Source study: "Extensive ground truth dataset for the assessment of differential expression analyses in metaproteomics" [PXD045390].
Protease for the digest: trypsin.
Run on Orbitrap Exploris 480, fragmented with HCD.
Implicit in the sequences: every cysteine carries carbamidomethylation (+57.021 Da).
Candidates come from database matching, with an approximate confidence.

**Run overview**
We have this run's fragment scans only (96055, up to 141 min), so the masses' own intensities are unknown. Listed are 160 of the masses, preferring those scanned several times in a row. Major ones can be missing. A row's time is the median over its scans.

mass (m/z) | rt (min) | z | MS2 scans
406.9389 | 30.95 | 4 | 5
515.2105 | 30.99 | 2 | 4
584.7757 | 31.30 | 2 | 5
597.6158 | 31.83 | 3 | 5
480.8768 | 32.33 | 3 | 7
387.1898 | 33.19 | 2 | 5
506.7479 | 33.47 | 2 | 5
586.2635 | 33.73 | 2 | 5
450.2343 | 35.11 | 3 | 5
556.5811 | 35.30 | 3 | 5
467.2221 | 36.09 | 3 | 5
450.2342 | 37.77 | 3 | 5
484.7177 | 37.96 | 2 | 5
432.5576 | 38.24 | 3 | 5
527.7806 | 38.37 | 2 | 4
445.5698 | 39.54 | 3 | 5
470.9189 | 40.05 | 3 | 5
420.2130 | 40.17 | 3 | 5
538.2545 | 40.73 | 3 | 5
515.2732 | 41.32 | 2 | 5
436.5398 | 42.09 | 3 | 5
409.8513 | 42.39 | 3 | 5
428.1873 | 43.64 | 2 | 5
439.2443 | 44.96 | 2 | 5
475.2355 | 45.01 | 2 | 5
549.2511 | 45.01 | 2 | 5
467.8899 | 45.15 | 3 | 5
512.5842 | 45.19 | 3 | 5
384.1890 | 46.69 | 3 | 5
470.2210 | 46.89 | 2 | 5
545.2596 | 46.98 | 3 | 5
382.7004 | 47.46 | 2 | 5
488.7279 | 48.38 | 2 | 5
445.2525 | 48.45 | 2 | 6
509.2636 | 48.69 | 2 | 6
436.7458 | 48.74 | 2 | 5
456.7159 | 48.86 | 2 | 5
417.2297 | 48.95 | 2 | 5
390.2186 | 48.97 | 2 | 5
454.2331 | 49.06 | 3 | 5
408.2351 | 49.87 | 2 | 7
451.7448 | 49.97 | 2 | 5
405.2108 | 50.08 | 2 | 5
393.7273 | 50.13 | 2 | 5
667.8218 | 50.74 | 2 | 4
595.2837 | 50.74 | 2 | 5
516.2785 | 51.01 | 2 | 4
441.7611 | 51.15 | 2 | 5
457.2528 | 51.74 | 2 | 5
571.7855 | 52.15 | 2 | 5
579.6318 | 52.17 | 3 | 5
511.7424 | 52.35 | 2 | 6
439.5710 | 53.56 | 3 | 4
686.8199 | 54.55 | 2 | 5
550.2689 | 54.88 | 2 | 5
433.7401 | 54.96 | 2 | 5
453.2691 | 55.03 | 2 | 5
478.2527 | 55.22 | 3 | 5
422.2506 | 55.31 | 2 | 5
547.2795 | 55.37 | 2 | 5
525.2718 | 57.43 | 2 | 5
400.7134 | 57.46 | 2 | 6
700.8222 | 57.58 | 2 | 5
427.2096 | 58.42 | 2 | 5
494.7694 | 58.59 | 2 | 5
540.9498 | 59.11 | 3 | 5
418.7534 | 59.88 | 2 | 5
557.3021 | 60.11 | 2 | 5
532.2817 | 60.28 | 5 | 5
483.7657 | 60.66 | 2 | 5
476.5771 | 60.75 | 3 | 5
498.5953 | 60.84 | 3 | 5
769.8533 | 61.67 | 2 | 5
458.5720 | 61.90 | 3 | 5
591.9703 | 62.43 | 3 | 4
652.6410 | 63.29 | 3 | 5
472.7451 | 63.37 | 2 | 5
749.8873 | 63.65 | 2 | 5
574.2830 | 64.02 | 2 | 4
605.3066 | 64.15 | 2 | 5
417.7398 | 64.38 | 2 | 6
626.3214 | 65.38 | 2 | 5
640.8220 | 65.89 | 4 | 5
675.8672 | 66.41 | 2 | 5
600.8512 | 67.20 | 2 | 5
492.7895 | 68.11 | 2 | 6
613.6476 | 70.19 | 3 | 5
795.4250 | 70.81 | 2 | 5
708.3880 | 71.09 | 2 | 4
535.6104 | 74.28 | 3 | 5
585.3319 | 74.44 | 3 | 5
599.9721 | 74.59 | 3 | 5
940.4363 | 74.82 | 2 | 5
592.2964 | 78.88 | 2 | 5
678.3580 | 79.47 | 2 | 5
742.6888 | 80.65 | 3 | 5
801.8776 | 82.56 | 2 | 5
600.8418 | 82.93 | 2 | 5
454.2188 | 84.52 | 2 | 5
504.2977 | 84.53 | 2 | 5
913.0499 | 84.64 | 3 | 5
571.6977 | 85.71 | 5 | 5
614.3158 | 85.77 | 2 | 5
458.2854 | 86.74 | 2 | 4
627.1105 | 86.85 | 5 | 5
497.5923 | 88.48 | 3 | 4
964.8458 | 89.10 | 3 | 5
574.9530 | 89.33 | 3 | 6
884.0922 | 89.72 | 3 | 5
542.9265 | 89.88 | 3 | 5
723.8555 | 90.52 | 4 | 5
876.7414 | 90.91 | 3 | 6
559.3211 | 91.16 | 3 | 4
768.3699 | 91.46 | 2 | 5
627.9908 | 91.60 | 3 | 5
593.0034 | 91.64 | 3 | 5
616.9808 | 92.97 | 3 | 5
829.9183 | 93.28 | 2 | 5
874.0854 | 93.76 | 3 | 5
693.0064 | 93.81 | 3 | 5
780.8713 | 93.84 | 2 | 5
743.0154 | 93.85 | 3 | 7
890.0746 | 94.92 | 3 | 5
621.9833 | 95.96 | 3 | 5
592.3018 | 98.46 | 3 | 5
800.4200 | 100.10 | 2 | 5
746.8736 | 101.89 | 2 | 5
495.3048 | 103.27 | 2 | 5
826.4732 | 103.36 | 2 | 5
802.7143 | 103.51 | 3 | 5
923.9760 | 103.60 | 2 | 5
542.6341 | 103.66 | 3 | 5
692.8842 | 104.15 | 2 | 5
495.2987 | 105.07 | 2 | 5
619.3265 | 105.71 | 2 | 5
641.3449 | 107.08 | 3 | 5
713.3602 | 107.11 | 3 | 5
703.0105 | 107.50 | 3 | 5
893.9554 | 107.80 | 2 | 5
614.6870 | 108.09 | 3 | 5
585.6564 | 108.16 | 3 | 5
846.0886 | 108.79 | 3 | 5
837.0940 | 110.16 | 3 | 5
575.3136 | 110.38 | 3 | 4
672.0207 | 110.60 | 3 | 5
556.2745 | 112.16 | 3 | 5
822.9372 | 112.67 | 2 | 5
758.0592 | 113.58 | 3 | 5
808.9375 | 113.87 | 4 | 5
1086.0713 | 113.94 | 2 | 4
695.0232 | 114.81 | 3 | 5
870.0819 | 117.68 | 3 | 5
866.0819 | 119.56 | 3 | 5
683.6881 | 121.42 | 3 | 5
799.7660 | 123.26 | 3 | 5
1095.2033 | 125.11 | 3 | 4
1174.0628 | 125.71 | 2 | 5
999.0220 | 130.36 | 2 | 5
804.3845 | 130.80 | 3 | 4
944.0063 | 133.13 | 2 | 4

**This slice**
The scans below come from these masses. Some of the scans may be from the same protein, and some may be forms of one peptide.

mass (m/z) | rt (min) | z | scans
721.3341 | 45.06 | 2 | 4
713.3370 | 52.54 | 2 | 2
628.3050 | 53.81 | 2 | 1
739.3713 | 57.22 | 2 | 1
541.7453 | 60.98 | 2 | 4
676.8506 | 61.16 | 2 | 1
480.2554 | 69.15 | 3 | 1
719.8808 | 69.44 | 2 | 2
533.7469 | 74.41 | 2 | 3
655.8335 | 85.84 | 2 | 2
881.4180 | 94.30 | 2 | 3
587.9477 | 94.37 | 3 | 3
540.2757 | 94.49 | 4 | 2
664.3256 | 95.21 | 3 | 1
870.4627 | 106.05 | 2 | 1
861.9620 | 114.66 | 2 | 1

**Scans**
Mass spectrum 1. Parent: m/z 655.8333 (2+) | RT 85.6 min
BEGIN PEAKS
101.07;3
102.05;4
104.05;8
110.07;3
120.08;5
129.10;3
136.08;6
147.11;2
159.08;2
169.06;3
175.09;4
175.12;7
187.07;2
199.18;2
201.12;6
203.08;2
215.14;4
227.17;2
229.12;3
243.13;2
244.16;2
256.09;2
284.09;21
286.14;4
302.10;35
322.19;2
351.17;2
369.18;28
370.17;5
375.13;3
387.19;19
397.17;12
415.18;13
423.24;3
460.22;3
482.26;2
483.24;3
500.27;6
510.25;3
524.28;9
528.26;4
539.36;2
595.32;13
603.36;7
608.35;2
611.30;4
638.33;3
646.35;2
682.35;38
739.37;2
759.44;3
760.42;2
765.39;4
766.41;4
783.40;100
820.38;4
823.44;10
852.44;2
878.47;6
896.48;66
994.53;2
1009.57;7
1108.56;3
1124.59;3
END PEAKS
Sequences that fit:
1. EGDILTSATTFR | confident
From: Abc transporter, substrate binding protein (Agr_c_1045p) (aglE, Q1MLB4, Rhizobium johnstonii)
Peak identities: a1 (102.05), immonium F (120.08), a2 (159.08), b2-H2O (169.06), y1 (175.12), b2 (187.07), internal-IL-CO (199.18), internal-DI-CO (201.12), internal-LT (215.14), internal-IL (227.17), internal-DI (229.12), b3-H2O (284.09), internal-GDI (286.14), b3 (302.10), y2 (322.19), a4 (387.19), b4-H2O (397.17), b4 (415.18), y3 (423.24), a5 (500.27), b5-H2O (510.25), y4 (524.28), b5 (528.26), y5 (595.32), b6-H2O (611.30), y6 (682.35), y7-H2O (765.39), y7 (783.40), y8-H2O (878.47), y8 (896.48), y9 (1009.57), y10 (1124.59)

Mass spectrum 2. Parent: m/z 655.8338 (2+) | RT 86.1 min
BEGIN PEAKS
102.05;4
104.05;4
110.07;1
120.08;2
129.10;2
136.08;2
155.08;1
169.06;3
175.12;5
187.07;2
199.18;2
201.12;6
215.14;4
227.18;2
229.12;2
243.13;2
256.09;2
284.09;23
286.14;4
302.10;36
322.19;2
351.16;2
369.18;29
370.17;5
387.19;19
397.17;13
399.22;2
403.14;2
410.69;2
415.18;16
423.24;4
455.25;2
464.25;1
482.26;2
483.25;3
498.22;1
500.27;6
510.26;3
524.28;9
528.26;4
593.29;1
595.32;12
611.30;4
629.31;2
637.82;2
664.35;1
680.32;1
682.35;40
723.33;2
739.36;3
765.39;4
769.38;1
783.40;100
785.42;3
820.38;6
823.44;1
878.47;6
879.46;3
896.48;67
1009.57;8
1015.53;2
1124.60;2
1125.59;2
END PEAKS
Same precursor as scan 1 and at about the same time. The peaks in common include scan 1's y3, y4, y5, y6, y7, y8, y9 and y10.
Sequences that fit:
1. EGDILTSATTFR | confident
From: Abc transporter, substrate binding protein (Agr_c_1045p) (aglE, Q1MLB4, Rhizobium johnstonii)
Peak identities: a1 (102.05), immonium F (120.08), b2-H2O (169.06), y1 (175.12), b2 (187.07), internal-IL-CO (199.18), internal-DI-CO (201.12), internal-LT (215.14), internal-IL (227.18), internal-DI (229.12), b3-H2O (284.09), internal-GDI (286.14), b3 (302.10), y2 (322.19), a4 (387.19), b4-H2O (397.17), internal-GDIL (399.22), b4 (415.18), y3 (423.24), a5 (500.27), b5-H2O (510.26), y4 (524.28), b5 (528.26), y5 (595.32), b6-H2O (611.30), b6 (629.31), y6-H2O (664.35), y6 (682.35), y7-H2O (765.39), y7 (783.40), y8-H2O (878.47), y8-NH3 (879.46), y8 (896.48), y9 (1009.57), y10 (1124.60)

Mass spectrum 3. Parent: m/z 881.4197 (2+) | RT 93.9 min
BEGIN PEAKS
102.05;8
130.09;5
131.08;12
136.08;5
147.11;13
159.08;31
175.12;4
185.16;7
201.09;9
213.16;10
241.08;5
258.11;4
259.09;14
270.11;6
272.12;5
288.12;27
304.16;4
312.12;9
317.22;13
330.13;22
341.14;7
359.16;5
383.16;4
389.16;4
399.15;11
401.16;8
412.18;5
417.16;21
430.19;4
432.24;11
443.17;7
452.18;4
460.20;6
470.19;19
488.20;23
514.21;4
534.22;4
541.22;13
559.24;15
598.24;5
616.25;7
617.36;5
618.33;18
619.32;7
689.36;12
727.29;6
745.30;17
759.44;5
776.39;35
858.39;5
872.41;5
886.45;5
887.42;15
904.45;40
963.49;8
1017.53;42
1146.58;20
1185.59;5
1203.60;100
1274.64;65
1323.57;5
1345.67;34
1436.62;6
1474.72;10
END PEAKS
Sequences that fit:
1. SAEEAAGEIQSAWDGIK | confident
From: Abc transporter, substrate binding protein (Agr_c_1045p) (aglE, Q1MLB4, Rhizobium johnstonii)
Peak identities: immonium E (102.05), y1-NH3 (130.09), a2 (131.08), y1 (147.11), b2 (159.08), internal-AE (201.09), internal-EE-H2O (241.08), internal-AGE (258.11), internal-EE (259.09), b3-H2O (270.11), internal-EAA (272.12), b3 (288.12), internal-AEE-H2O (312.12), y3 (317.22), internal-AEE (330.13), a4 (389.16), b4-H2O (399.15), internal-AEEA (401.16), b4 (417.16), y4 (432.24), a5 (460.20), b5-H2O (470.19), b5 (488.20), b6-H2O (541.22), b6 (559.24), b7-H2O (598.24), b7 (616.25), y5 (618.33), y6 (689.36), b8-H2O (727.29), b8 (745.30), y7 (776.39), b9 (858.39), precursor-H2O²⁺ (872.41), y8-NH3 (887.42), y8 (904.45), y9 (1017.53), y10 (1146.58), y11-H2O (1185.59), y11 (1203.60), y12 (1274.64), y13 (1345.67), y14 (1474.72)

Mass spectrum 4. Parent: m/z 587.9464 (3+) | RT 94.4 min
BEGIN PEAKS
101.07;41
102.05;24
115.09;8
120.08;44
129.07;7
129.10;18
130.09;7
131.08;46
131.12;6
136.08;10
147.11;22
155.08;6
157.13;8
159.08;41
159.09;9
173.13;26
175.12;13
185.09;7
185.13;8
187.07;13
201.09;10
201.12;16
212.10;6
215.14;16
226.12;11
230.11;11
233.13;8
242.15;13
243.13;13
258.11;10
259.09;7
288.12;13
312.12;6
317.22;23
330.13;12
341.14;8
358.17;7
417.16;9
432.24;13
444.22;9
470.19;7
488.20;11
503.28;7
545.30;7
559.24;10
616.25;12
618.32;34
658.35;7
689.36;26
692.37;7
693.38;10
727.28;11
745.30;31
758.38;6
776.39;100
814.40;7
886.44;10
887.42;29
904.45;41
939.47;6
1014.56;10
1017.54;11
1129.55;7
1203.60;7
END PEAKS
The same neutral mass as scan 3, at another charge and at about the same time. Recurring here: that scan's y3, y4, y5, y6, y7, y8, y9 and y11.
Sequences that fit:
1. SAEEAAGEIQSAWDGIK | confident
From: Abc transporter, substrate binding protein (Agr_c_1045p) (aglE, Q1MLB4, Rhizobium johnstonii)
Peak identities: immonium Q (101.07), immonium E (102.05), internal-AG (129.07), y1-H2O (129.10), y1-NH3 (130.09), a2 (131.08), y1 (147.11), b2 (159.08), immonium W (159.09), internal-GE (187.07), internal-AE (201.09), internal-EI-CO (215.14), internal-IQ (242.15), internal-EI (243.13), internal-AGE (258.11), internal-EE (259.09), b3 (288.12), internal-AEE-H2O (312.12), y3 (317.22), internal-AEE (330.13), b4 (417.16), y4 (432.24), y8-NH3²⁺ (444.22), b5-H2O (470.19), b5 (488.20), b6 (559.24), b7 (616.25), y5 (618.32), y6 (689.36), b8-H2O (727.28), b8 (745.30), y7-H2O (758.38), y7 (776.39), y8-H2O (886.44), y8-NH3 (887.42), y8 (904.45), y9 (1017.54), y10-NH3 (1129.55), y11 (1203.60)

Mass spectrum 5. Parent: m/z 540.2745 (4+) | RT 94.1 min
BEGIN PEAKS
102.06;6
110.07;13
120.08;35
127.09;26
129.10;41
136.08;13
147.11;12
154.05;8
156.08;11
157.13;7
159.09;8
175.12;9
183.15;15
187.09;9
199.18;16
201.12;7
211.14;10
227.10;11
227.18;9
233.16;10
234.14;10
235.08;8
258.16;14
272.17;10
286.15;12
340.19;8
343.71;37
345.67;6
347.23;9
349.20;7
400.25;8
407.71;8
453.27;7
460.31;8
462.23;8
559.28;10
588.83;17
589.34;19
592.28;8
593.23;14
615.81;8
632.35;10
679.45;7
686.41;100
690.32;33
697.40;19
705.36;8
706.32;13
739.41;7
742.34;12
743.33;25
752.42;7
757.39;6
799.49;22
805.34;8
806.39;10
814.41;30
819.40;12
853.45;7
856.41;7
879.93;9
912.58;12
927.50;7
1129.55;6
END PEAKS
Sequences that fit: unidentified
Part of the spectrum fits: NPDEHIILPEIISK (3+), giving y1 (147.11), y2 (234.14), y3 (347.23), y4 (460.31), b5 (593.23), y6 (686.41), b6 (706.32), y7 (799.49), b7 (819.40), y8 (912.58)

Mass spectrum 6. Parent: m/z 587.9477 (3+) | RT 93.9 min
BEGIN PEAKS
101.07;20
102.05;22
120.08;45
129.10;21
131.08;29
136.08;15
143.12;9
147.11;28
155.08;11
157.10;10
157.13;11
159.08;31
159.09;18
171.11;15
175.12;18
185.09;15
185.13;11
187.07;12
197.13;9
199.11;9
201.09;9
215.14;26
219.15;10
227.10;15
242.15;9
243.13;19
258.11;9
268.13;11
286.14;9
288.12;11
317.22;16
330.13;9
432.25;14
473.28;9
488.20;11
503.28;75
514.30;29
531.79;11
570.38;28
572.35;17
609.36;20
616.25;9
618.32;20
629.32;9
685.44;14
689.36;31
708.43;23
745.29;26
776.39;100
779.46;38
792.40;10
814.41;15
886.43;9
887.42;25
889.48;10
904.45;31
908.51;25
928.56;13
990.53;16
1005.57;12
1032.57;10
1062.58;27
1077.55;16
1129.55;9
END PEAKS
Same neutral mass as scan 3, in a different charge state and at about the same time. Recurring here: that scan's b8, y1, y3, y4, y5, y6, y7 and y8.
Sequences that fit:
1. SAEEAAGEIQSAWDGIK | confident
From: Abc transporter, substrate binding protein (Agr_c_1045p) (aglE, Q1MLB4, Rhizobium johnstonii)
Peak identities: immonium Q (101.07), immonium E (102.05), y1-H2O (129.10), a2 (131.08), y1 (147.11), b2 (159.08), immonium W (159.09), internal-AGE (258.11), internal-DGI (286.14), b3 (288.12), y3 (317.22), internal-AEE (330.13), y4 (432.25), b5 (488.20), b7 (616.25), y5 (618.32), y6 (689.36), b8 (745.29), y7 (776.39), y8-H2O (886.43), y8-NH3 (887.42), y8 (904.45), y10-NH3 (1129.55)
Likely interfering peptide: LGPEAVYSVLK (2+), giving b2 (171.11), y5 (609.36), y6 (708.43), y7 (779.46), y8 (908.51), y10 (1062.58)

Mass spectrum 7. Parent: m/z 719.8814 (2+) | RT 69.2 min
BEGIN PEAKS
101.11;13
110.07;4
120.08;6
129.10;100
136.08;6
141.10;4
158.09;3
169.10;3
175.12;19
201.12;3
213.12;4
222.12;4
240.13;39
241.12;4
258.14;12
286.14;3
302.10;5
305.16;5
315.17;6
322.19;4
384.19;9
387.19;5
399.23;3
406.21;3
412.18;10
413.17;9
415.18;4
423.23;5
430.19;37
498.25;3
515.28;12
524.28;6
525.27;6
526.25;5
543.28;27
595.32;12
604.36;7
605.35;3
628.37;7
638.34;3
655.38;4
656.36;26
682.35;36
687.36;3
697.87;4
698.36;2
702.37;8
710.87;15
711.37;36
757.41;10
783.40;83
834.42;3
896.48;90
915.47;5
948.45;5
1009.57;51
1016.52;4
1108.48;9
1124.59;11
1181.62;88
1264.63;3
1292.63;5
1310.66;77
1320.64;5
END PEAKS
Compared with scan 2, the neutral mass is about 128.10 Da heavier. The peaks in common include that scan's y3, y4, y5, y6, y7, y8, y9 and y10. Shifted by that mass: scan 2's b2 to 315.17 (b3 here), b3 to 430.19 (b4 here), b4 to 543.28 (b5 here), b5 to 656.36 (b6 here), b6 to 757.41 (b7 here).
Sequences that fit:
1. KEGDILTSATTFR | confident
From: Abc transporter, substrate binding protein (Agr_c_1045p) (aglE, Q1MLB4, Rhizobium johnstonii)
Peak identities: a1 (101.11), immonium F (120.08), y1-NH3 (158.09), y1 (175.12), b2-H2O (240.13), b2-NH3 (241.12), b2 (258.14), internal-GDI (286.14), internal-EGD (302.10), y2-NH3 (305.16), b3 (315.17), y2 (322.19), internal-GDIL (399.23), y3-NH3 (406.21), b4-H2O (412.18), b4-NH3 (413.17), internal-EGDI (415.18), y3 (423.23), b4 (430.19), a5 (515.28), y4 (524.28), b5-H2O (525.27), b5-NH3 (526.25), b5 (543.28), y5 (595.32), b6-H2O (638.34), b6 (656.36), y6 (682.35), precursor-H2O²⁺ (710.87), precursor-NH3²⁺ (711.37), b7 (757.41), y7 (783.40), y8 (896.48), b9 (915.47), y9 (1009.57), b10 (1016.52), y10 (1124.59), y11 (1181.62), b12 (1264.63), y12-H2O (1292.63), y12 (1310.66)

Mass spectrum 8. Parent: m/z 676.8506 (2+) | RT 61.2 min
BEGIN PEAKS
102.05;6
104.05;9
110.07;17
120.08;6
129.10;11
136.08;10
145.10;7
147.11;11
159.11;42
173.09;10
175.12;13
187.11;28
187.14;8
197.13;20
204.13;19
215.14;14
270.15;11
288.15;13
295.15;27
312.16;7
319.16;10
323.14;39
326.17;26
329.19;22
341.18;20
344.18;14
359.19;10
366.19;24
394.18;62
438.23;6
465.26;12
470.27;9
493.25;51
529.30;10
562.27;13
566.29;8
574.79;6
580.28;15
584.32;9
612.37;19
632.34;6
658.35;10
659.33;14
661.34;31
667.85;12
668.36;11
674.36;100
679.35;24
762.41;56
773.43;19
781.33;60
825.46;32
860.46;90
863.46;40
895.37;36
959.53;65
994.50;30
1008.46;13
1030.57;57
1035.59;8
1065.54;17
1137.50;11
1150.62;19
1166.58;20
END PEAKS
Sequences that fit:
1. SVTAMTPVQYQK | confident
From: AraC family transcriptional regulator (RL3211, Q1MEC8, Rhizobium johnstonii)
Peak identities: immonium M (104.05), y1-H2O (129.10), immonium Y (136.08), y1 (147.11), a2 (159.11), b2 (187.11), b3-H2O (270.15), b3 (288.15), b4-H2O (341.18), b4 (359.19), y3 (438.23), y4 (566.29), y10-H2O²⁺ (574.79), y6 (762.41), y7 (863.46), y8 (994.50), y9 (1065.54), y10 (1166.58)
Likely interfering peptide: LTEINPGECYR (2+), giving y1 (175.12), b2 (215.14), b3 (344.18), b6 (668.36), y6 (781.33), y7 (895.37), y8 (1008.46), y9 (1137.50)

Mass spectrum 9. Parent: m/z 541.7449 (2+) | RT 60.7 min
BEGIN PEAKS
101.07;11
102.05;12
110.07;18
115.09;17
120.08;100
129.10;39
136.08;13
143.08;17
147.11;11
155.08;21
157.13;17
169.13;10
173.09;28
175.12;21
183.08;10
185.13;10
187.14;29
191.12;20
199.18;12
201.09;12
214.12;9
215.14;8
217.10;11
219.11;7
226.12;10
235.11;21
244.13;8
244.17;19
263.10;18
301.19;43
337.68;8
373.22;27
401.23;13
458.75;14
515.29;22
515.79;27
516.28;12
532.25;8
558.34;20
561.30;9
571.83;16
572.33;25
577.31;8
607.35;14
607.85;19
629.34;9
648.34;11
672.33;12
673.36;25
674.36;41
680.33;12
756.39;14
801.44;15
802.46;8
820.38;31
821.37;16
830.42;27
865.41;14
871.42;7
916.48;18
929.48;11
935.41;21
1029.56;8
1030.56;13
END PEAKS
Sequences that fit:
1. FDGSDLM[+15.9949]PGK | confident
From: Abc transporter, substrate binding protein (Agr_c_1045p) (aglE, Q1MLB4, Rhizobium johnstonii)
Peak identities: immonium F (120.08), y1-H2O (129.10), y1 (147.11), a2 (235.11), b2 (263.10), y3 (301.19), y5 (561.30), y8-CH4SO (756.39), y8 (820.38), y9-CH4SO (871.42), y9 (935.41)
Likely interfering peptide: EAPVHLSNVAIIDKDGKPTR (4+), giving y1 (175.12), b2 (201.09), y3 (373.22), y5 (558.34), y6 (673.36), y8 (916.48), y9 (1029.56)

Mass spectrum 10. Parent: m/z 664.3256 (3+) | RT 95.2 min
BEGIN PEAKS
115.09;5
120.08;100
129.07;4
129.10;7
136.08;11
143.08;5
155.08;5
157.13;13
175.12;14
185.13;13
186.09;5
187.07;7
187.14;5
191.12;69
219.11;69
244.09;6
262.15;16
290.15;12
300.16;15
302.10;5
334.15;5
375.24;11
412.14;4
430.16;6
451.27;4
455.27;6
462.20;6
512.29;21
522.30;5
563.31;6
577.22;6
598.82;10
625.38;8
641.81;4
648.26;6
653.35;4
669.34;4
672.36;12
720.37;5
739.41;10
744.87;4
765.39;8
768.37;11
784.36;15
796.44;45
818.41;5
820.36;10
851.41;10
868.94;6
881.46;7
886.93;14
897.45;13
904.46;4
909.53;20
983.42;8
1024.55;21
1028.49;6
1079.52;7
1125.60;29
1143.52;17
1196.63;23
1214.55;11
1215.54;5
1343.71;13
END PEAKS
Sequences that fit:
1. FAAGDGEFATDIGNLHISR | confident
From: AraC family transcriptional regulator (RL3211, Q1MEC8, Rhizobium johnstonii)
Peak identities: internal-AA-CO (115.09), immonium F (120.08), internal-AG (129.07), internal-AA (143.08), y1 (175.12), internal-GE (187.07), a2 (191.12), b2 (219.11), internal-AGD (244.09), y2 (262.15), b3 (290.15), internal-DGE (302.10), y3 (375.24), y8²⁺ (455.27), b5 (462.20), y4 (512.29), y10²⁺ (563.31), y11²⁺ (598.82), y5 (625.38), b7 (648.26), y12²⁺ (672.36), y14²⁺ (765.39), y7 (796.44), y16²⁺ (851.41), y17²⁺ (886.93), y8 (909.53), y9 (1024.55), y10 (1125.60), y11 (1196.63), y12 (1343.71)
Likely interfering peptide: IADM[+15.9949]LDMAYIR (2+), giving b2 (185.13), b3 (300.16), y3 (451.27), y4 (522.30), y5 (653.35), y6 (768.37), y7 (881.46), y8 (1028.49), y9 (1143.52), y10 (1214.55)

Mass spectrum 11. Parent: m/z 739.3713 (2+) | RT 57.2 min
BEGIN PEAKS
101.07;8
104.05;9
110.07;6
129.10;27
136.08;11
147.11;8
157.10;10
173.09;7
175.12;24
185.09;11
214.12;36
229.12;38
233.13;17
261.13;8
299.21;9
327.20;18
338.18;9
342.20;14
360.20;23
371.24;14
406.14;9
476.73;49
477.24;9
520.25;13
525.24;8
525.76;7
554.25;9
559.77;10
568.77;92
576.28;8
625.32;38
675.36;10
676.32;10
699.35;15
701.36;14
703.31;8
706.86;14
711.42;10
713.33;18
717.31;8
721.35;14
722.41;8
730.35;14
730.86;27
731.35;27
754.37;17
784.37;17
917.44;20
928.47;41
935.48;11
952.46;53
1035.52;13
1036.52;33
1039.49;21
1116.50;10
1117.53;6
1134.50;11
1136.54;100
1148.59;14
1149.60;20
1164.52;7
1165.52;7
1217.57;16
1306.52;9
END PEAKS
Sequences that fit:
1. IDIPSPAAHTDGQR | confident
From: AraC family transcriptional regulator (RL3211, Q1MEC8, Rhizobium johnstonii)
Peak identities: immonium Q (101.07), immonium H (110.07), internal-PS-CO (157.10), y1 (175.12), internal-PS (185.09), b2 (229.12), b3 (342.20), y3 (360.20), y9²⁺ (476.73), y10²⁺ (520.25), b11²⁺ (559.77), y11²⁺ (568.77), y12²⁺ (625.32), y6 (713.33), precursor-NH3²⁺ (730.86), y7 (784.37), y9 (952.46), y10 (1039.49), y11 (1136.54)

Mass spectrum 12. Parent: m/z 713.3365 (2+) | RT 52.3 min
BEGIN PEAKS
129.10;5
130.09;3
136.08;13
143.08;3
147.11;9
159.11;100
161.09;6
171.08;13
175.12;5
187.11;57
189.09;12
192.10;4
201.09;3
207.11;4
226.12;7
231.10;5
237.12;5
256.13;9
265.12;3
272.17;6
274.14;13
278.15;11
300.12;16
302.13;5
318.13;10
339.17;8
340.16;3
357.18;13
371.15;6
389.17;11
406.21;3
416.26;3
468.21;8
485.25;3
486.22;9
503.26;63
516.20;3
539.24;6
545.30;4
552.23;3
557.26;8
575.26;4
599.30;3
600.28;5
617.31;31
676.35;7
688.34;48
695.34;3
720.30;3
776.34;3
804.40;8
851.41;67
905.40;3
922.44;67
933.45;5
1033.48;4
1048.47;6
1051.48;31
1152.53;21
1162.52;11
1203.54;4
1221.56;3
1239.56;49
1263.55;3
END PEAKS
Sequences that fit:
1. SVSTEAYANPQMK | confident
From: Abc transporter, substrate binding protein (Agr_c_1045p) (aglE, Q1MLB4, Rhizobium johnstonii)
Peak identities: y1-H2O (129.10), y1-NH3 (130.09), immonium Y (136.08), y1 (147.11), a2 (159.11), internal-ST-CO (161.09), internal-ST-H2O (171.08), b2 (187.11), internal-ST (189.09), internal-EA (201.09), internal-PQ (226.12), internal-TE (231.10), b3-H2O (256.13), b3 (274.14), y2 (278.15), internal-STE-H2O (300.12), internal-TEA (302.13), internal-STE (318.13), internal-NPQ (340.16), b4-H2O (357.18), internal-STEA (389.17), y3 (406.21), y4-H2O (485.25), b5-H2O (486.22), y4 (503.26), b6-H2O (557.26), b6 (575.26), y5-NH3 (600.28), y5 (617.31), y6 (688.34), y7 (851.41), b9-H2O (905.40), y8 (922.44), y9-H2O (1033.48), y9 (1051.48), y10 (1152.53), y11-H2O (1221.56), y11 (1239.56)
Likely interfering peptide: YTNDEQMELQR (2+), giving y1 (175.12), b2 (265.12), y3 (416.26), y4 (545.30), y5 (676.35), y6 (804.40), y7 (933.45), y8 (1048.47), y9 (1162.52), y10 (1263.55)

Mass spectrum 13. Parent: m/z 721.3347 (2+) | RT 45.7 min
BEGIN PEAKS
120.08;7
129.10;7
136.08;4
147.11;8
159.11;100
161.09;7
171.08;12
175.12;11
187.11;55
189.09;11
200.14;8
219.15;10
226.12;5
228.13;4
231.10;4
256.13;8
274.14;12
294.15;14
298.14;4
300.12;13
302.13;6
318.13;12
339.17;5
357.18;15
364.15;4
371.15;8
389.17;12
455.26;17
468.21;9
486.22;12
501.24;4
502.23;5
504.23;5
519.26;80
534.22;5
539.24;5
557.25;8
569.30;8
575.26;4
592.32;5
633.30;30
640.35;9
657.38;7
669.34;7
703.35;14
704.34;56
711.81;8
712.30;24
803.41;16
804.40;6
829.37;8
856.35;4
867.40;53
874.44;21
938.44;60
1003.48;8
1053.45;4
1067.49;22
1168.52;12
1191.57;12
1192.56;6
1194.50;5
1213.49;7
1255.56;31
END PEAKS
Relative to scan 12, this peptide measures about 16.00 Da heavier. The peaks in common include that scan's b2, b3, b6 and y1. Moved by the same mass: scan 12's y2 to 294.15, y4 to 519.26, y5 to 633.30, y6 to 704.34, y7 to 867.40.
Sequences that fit:
1. SVSTEAYANPQM[+15.9949]K | confident
From: Abc transporter, substrate binding protein (Agr_c_1045p) (aglE, Q1MLB4, Rhizobium johnstonii)
Peak identities: y1-H2O (129.10), immonium Y (136.08), y1 (147.11), a2 (159.11), internal-ST-CO (161.09), internal-ST-H2O (171.08), b2 (187.11), internal-ST (189.09), internal-PQ (226.12), internal-TE (231.10), b3-H2O (256.13), b3 (274.14), y2 (294.15), internal-STE-H2O (300.12), internal-TEA (302.13), internal-STE (318.13), b4-H2O (357.18), internal-EAY (364.15), internal-STEA (389.17), y4-CH4SO (455.26), b5-H2O (486.22), y4-H2O (501.24), y4-NH3 (502.23), b5 (504.23), y4 (519.26), b6-H2O (557.25), y5-CH4SO (569.30), b6 (575.26), y5 (633.30), y6 (704.34), y7 (867.40), y8-CH4SO (874.44), y8 (938.44), y9-CH4SO (1003.48), y9 (1067.49), y10 (1168.52), y11-CH4SO (1191.57), y11 (1255.56)

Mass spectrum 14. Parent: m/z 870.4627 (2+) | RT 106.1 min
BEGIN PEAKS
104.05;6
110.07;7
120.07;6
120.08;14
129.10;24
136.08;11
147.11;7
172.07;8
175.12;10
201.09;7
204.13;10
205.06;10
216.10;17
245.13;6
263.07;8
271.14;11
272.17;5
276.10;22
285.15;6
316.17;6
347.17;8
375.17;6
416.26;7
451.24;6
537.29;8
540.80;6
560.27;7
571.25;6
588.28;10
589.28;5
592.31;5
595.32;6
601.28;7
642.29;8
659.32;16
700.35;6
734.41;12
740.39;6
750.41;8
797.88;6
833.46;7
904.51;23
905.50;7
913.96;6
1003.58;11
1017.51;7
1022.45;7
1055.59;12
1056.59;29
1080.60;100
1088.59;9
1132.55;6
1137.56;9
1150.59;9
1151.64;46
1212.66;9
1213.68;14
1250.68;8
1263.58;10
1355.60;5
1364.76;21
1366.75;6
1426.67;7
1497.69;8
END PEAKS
Sequences that fit:
1. GM[+15.9949]AVNVAPPELLDAAVR selected as M+1 | probable
From: AraC family transcriptional regulator (RL3211, Q1MEC8, Rhizobium johnstonii)
Peak identities: immonium M (104.05), y1 (175.12), b2 (205.06), b3 (276.10), internal-AVN (285.15), a4 (347.17), b4 (375.17), y4 (416.26), y10²⁺ (540.80), b6-NH3 (571.25), b6 (588.28), b7-CH4SO (595.32), b7-NH3 (642.29), b7 (659.32), y10 (1080.60), y11 (1151.64), y13 (1364.76)

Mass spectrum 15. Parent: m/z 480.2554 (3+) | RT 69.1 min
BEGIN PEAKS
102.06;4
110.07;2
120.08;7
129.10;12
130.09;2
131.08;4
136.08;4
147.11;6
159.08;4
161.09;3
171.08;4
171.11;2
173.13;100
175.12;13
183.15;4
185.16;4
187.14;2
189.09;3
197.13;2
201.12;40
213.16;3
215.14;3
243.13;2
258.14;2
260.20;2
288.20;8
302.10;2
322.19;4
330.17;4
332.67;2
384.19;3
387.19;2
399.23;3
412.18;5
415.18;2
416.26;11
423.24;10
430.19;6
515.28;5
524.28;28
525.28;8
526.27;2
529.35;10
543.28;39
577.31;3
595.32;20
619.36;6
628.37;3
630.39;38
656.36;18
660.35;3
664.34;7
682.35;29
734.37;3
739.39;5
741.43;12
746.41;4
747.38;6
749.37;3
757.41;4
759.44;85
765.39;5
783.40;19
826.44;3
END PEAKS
Same neutral mass as scan 7, in a different charge state and at about the same time. The peaks in common include that scan's b7, y1, y2, y3, y4, y5, y6 and y7.
Sequences that fit:
1. KEGDILTSATTFR | confident
From: Abc transporter, substrate binding protein (Agr_c_1045p) (aglE, Q1MLB4, Rhizobium johnstonii)
Peak identities: immonium E (102.06), immonium F (120.08), y1 (175.12), b2 (258.14), internal-EGD (302.10), y2 (322.19), y6-H2O²⁺ (332.67), b4-H2O (412.18), internal-EGDI (415.18), y3 (423.24), a5 (515.28), y4 (524.28), b5 (543.28), y5-H2O (577.31), y5 (595.32), a6 (628.37), b6 (656.36), y6-H2O (664.34), y6 (682.35), b7-H2O (739.39), b7 (757.41), y7-H2O (765.39), y7 (783.40)

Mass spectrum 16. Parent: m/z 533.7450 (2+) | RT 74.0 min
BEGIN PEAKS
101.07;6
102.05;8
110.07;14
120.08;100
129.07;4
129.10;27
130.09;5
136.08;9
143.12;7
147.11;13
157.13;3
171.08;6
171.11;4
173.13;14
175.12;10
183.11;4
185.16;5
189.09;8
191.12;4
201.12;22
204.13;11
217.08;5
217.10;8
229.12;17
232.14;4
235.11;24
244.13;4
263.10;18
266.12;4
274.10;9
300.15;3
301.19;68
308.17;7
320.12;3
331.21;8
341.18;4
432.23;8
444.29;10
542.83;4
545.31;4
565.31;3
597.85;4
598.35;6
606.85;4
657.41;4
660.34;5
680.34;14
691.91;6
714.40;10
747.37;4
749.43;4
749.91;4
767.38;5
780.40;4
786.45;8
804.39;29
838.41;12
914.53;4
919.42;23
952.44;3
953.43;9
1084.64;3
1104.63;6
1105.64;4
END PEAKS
Relative to scan 9, this peptide measures about 16.00 Da lighter. Recurring here: scan 9's b2, y1 and y3. Moved by the same mass: scan 9's y5 to 545.31, y8 to 804.39, y9 to 919.42.
Sequences that fit:
1. FDGSDLMPGK | confident
From: Abc transporter, substrate binding protein (Agr_c_1045p) (aglE, Q1MLB4, Rhizobium johnstonii)
Peak identities: immonium F (120.08), y1-H2O (129.10), y1-NH3 (130.09), y1 (147.11), internal-DL-CO (201.12), y2 (204.13), internal-DL (229.12), a2 (235.11), b2 (263.10), y3 (301.19), b3 (320.12), y4 (432.23), y5 (545.31), y6 (660.34), y7 (747.37), y8 (804.39), y9 (919.42)
Likely interfering peptide: TDGLQGLKENVIVGR (3+), giving y1 (175.12), y2 (232.14), b3 (274.10), y3 (331.21), y4 (444.29), y6 (657.41), y7 (786.45), y10 (1084.64)

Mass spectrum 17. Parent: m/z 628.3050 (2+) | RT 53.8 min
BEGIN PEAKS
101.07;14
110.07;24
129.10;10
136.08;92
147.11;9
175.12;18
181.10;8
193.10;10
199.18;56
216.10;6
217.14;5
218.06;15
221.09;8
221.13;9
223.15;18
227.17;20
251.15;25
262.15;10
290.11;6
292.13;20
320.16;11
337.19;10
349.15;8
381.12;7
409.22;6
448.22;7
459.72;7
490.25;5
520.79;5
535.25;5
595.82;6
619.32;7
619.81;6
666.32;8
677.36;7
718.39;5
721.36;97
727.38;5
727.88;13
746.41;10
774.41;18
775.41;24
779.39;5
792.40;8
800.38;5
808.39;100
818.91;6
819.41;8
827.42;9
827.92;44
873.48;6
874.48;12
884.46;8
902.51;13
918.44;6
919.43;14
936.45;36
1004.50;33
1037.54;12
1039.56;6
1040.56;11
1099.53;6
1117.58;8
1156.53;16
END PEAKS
Sequences that fit:
1. VGYQSPSQFSR | confident
From: AraC family transcriptional regulator (RL3211, Q1MEC8, Rhizobium johnstonii)
Peak identities: immonium Q (101.07), a2 (129.10), immonium Y (136.08), y1 (175.12), internal-GY-CO (193.10), internal-QS (216.10), internal-GY (221.09), y2 (262.15), internal-YQ (292.13), b3 (320.16), internal-GYQ (349.15), y3 (409.22), b4 (448.22), y8-H2O²⁺ (459.72), b5 (535.25), y6 (721.36), y7 (808.39), y8-H2O (918.44), y8-NH3 (919.43), y8 (936.45), y10 (1156.53)

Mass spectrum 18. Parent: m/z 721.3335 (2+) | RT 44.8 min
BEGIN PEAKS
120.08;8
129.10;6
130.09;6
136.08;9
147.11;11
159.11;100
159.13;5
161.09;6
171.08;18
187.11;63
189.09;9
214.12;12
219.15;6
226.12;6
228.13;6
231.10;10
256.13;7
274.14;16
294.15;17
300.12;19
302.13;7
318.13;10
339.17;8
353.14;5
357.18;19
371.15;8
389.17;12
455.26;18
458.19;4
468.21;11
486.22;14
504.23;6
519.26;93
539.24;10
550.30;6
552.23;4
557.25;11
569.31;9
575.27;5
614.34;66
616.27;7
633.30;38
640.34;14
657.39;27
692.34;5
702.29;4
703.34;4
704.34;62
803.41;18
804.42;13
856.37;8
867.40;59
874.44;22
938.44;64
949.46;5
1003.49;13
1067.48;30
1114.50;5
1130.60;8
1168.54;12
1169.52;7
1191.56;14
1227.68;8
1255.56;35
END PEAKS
The same precursor as scan 13. Recurring here: that scan's y4, y5, y6, y7, y8, y9, y10 and y11.
Sequences that fit:
1. SVSTEAYANPQM[+15.9949]K | confident
From: Abc transporter, substrate binding protein (Agr_c_1045p) (aglE, Q1MLB4, Rhizobium johnstonii)
Peak identities: y1-H2O (129.10), y1-NH3 (130.09), immonium Y (136.08), y1 (147.11), a2 (159.11), internal-ST-CO (161.09), internal-ST-H2O (171.08), b2 (187.11), internal-ST (189.09), internal-PQ (226.12), internal-TE (231.10), b3-H2O (256.13), b3 (274.14), y2 (294.15), internal-STE-H2O (300.12), internal-TEA (302.13), internal-STE (318.13), b4-H2O (357.18), internal-STEA (389.17), y4-CH4SO (455.26), b5-H2O (486.22), b5 (504.23), y4 (519.26), y5-CH4SO (569.31), b6 (575.27), y5-NH3 (616.27), y5 (633.30), y6-CH4SO (640.34), y6 (704.34), y7-CH4SO (803.41), y7 (867.40), y8-CH4SO (874.44), y8 (938.44), y9-CH4SO (1003.49), y9 (1067.48), y10 (1168.54), y11-CH4SO (1191.56), y11 (1255.56)

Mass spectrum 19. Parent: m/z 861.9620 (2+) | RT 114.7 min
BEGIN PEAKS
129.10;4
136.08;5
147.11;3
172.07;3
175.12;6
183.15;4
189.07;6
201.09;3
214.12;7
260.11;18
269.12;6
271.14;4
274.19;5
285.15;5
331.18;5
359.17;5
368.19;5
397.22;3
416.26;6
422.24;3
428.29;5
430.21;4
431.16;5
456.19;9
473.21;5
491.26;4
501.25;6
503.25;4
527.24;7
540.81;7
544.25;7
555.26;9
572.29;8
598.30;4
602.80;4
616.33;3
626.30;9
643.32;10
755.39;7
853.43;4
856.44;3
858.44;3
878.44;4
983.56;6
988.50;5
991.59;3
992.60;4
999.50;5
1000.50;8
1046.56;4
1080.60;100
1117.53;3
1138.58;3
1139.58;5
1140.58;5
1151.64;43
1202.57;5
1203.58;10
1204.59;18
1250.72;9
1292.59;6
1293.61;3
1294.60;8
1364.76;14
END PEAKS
Sequences that fit:
1. GMAVNVAPPELLDAAVR | confident
From: AraC family transcriptional regulator (RL3211, Q1MEC8, Rhizobium johnstonii)
Peak identities: y1 (175.12), b2 (189.07), internal-VN (214.12), b3 (260.11), y2 (274.19), internal-AVN (285.15), a4 (331.18), b4 (359.17), y4 (416.26), b5-NH3 (456.19), y10²⁺ (540.81), b6-NH3 (555.26), b6 (572.29), b7-NH3 (626.30), b7 (643.32), y9 (983.56), y10 (1080.60), y11 (1151.64), y12 (1250.72), y13 (1364.76)

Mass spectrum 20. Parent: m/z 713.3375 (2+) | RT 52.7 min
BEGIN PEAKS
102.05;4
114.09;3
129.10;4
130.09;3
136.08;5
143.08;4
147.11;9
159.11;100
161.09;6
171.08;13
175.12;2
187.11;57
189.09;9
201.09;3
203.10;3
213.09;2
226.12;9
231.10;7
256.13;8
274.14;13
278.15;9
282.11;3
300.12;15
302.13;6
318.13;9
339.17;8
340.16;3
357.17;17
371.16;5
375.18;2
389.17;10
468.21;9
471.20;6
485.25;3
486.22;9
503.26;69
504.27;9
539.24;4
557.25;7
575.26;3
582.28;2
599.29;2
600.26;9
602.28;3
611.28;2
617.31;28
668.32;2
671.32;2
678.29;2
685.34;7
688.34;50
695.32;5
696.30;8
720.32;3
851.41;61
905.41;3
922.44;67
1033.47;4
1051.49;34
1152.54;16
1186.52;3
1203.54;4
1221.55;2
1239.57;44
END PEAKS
Same precursor as scan 12 and at about the same time. The peaks in common include that scan's y4, y5, y6, y7, y8, y9, y10 and y11.
Sequences that fit:
1. SVSTEAYANPQMK | confident
From: Abc transporter, substrate binding protein (Agr_c_1045p) (aglE, Q1MLB4, Rhizobium johnstonii)
Peak identities: immonium E (102.05), y1-H2O (129.10), y1-NH3 (130.09), immonium Y (136.08), y1 (147.11), a2 (159.11), internal-ST-CO (161.09), internal-ST-H2O (171.08), b2 (187.11), internal-ST (189.09), internal-EA (201.09), internal-TE-CO (203.10), internal-TE-H2O (213.09), internal-PQ (226.12), internal-TE (231.10), b3-H2O (256.13), b3 (274.14), y2 (278.15), internal-STE-H2O (300.12), internal-TEA (302.13), internal-STE (318.13), internal-NPQ (340.16), b4-H2O (357.17), internal-STEA (389.17), internal-NPQM (471.20), y4-H2O (485.25), b5-H2O (486.22), y4 (503.26), b6-H2O (557.25), b6 (575.26), y11-H2O²⁺ (611.28), y5 (617.31), y6-NH3 (671.32), y6 (688.34), b7-H2O (720.32), y7 (851.41), y8 (922.44), y9-H2O (1033.47), y9 (1051.49), y10 (1152.54), y11-H2O (1221.55), y11 (1239.57)

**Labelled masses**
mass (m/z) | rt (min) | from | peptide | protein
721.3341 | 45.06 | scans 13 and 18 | SVSTEAYANPQM[+15.9949]K | aglE
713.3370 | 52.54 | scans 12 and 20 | SVSTEAYANPQMK | aglE
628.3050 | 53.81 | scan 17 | VGYQSPSQFSR | AraC family transcriptional regulator (Q1MEC8)
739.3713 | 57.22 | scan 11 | IDIPSPAAHTDGQR | AraC family transcriptional regulator (Q1MEC8)
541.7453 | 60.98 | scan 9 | FDGSDLM[+15.9949]PGK | aglE
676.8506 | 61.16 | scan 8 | SVTAMTPVQYQK | AraC family transcriptional regulator (Q1MEC8)
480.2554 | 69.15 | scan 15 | KEGDILTSATTFR | aglE
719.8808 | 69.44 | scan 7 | KEGDILTSATTFR | aglE
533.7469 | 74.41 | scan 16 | FDGSDLMPGK | aglE
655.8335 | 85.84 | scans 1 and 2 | EGDILTSATTFR | aglE
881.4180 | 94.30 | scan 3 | SAEEAAGEIQSAWDGIK | aglE
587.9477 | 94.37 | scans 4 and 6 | SAEEAAGEIQSAWDGIK | aglE
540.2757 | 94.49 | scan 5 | not assigned | -
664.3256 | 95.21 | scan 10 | FAAGDGEFATDIGNLHISR | AraC family transcriptional regulator (Q1MEC8)
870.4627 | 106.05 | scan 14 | GM[+15.9949]AVNVAPPELLDAAVR selected as M+1 | AraC family transcriptional regulator (Q1MEC8)
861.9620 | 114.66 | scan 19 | GMAVNVAPPELLDAAVR | AraC family transcriptional regulator (Q1MEC8)

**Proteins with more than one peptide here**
- Scans 1, 2, 3, 4, 6, 7, 9, 12, 13, 15, 16, 18 and 20: 5 peptides of Abc transporter, substrate binding protein (Agr_c_1045p) (aglE, Q1MLB4, Rhizobium johnstonii). These scans cover residues 384-419 and 437-453 of its 453 residues.
- Scans 8, 10, 11, 14, 17 and 19: 5 peptides of AraC family transcriptional regulator (RL3211, Q1MEC8, Rhizobium johnstonii). These scans cover residues 18-36, 117-147, 232-243 and 268-278 of its 302 residues.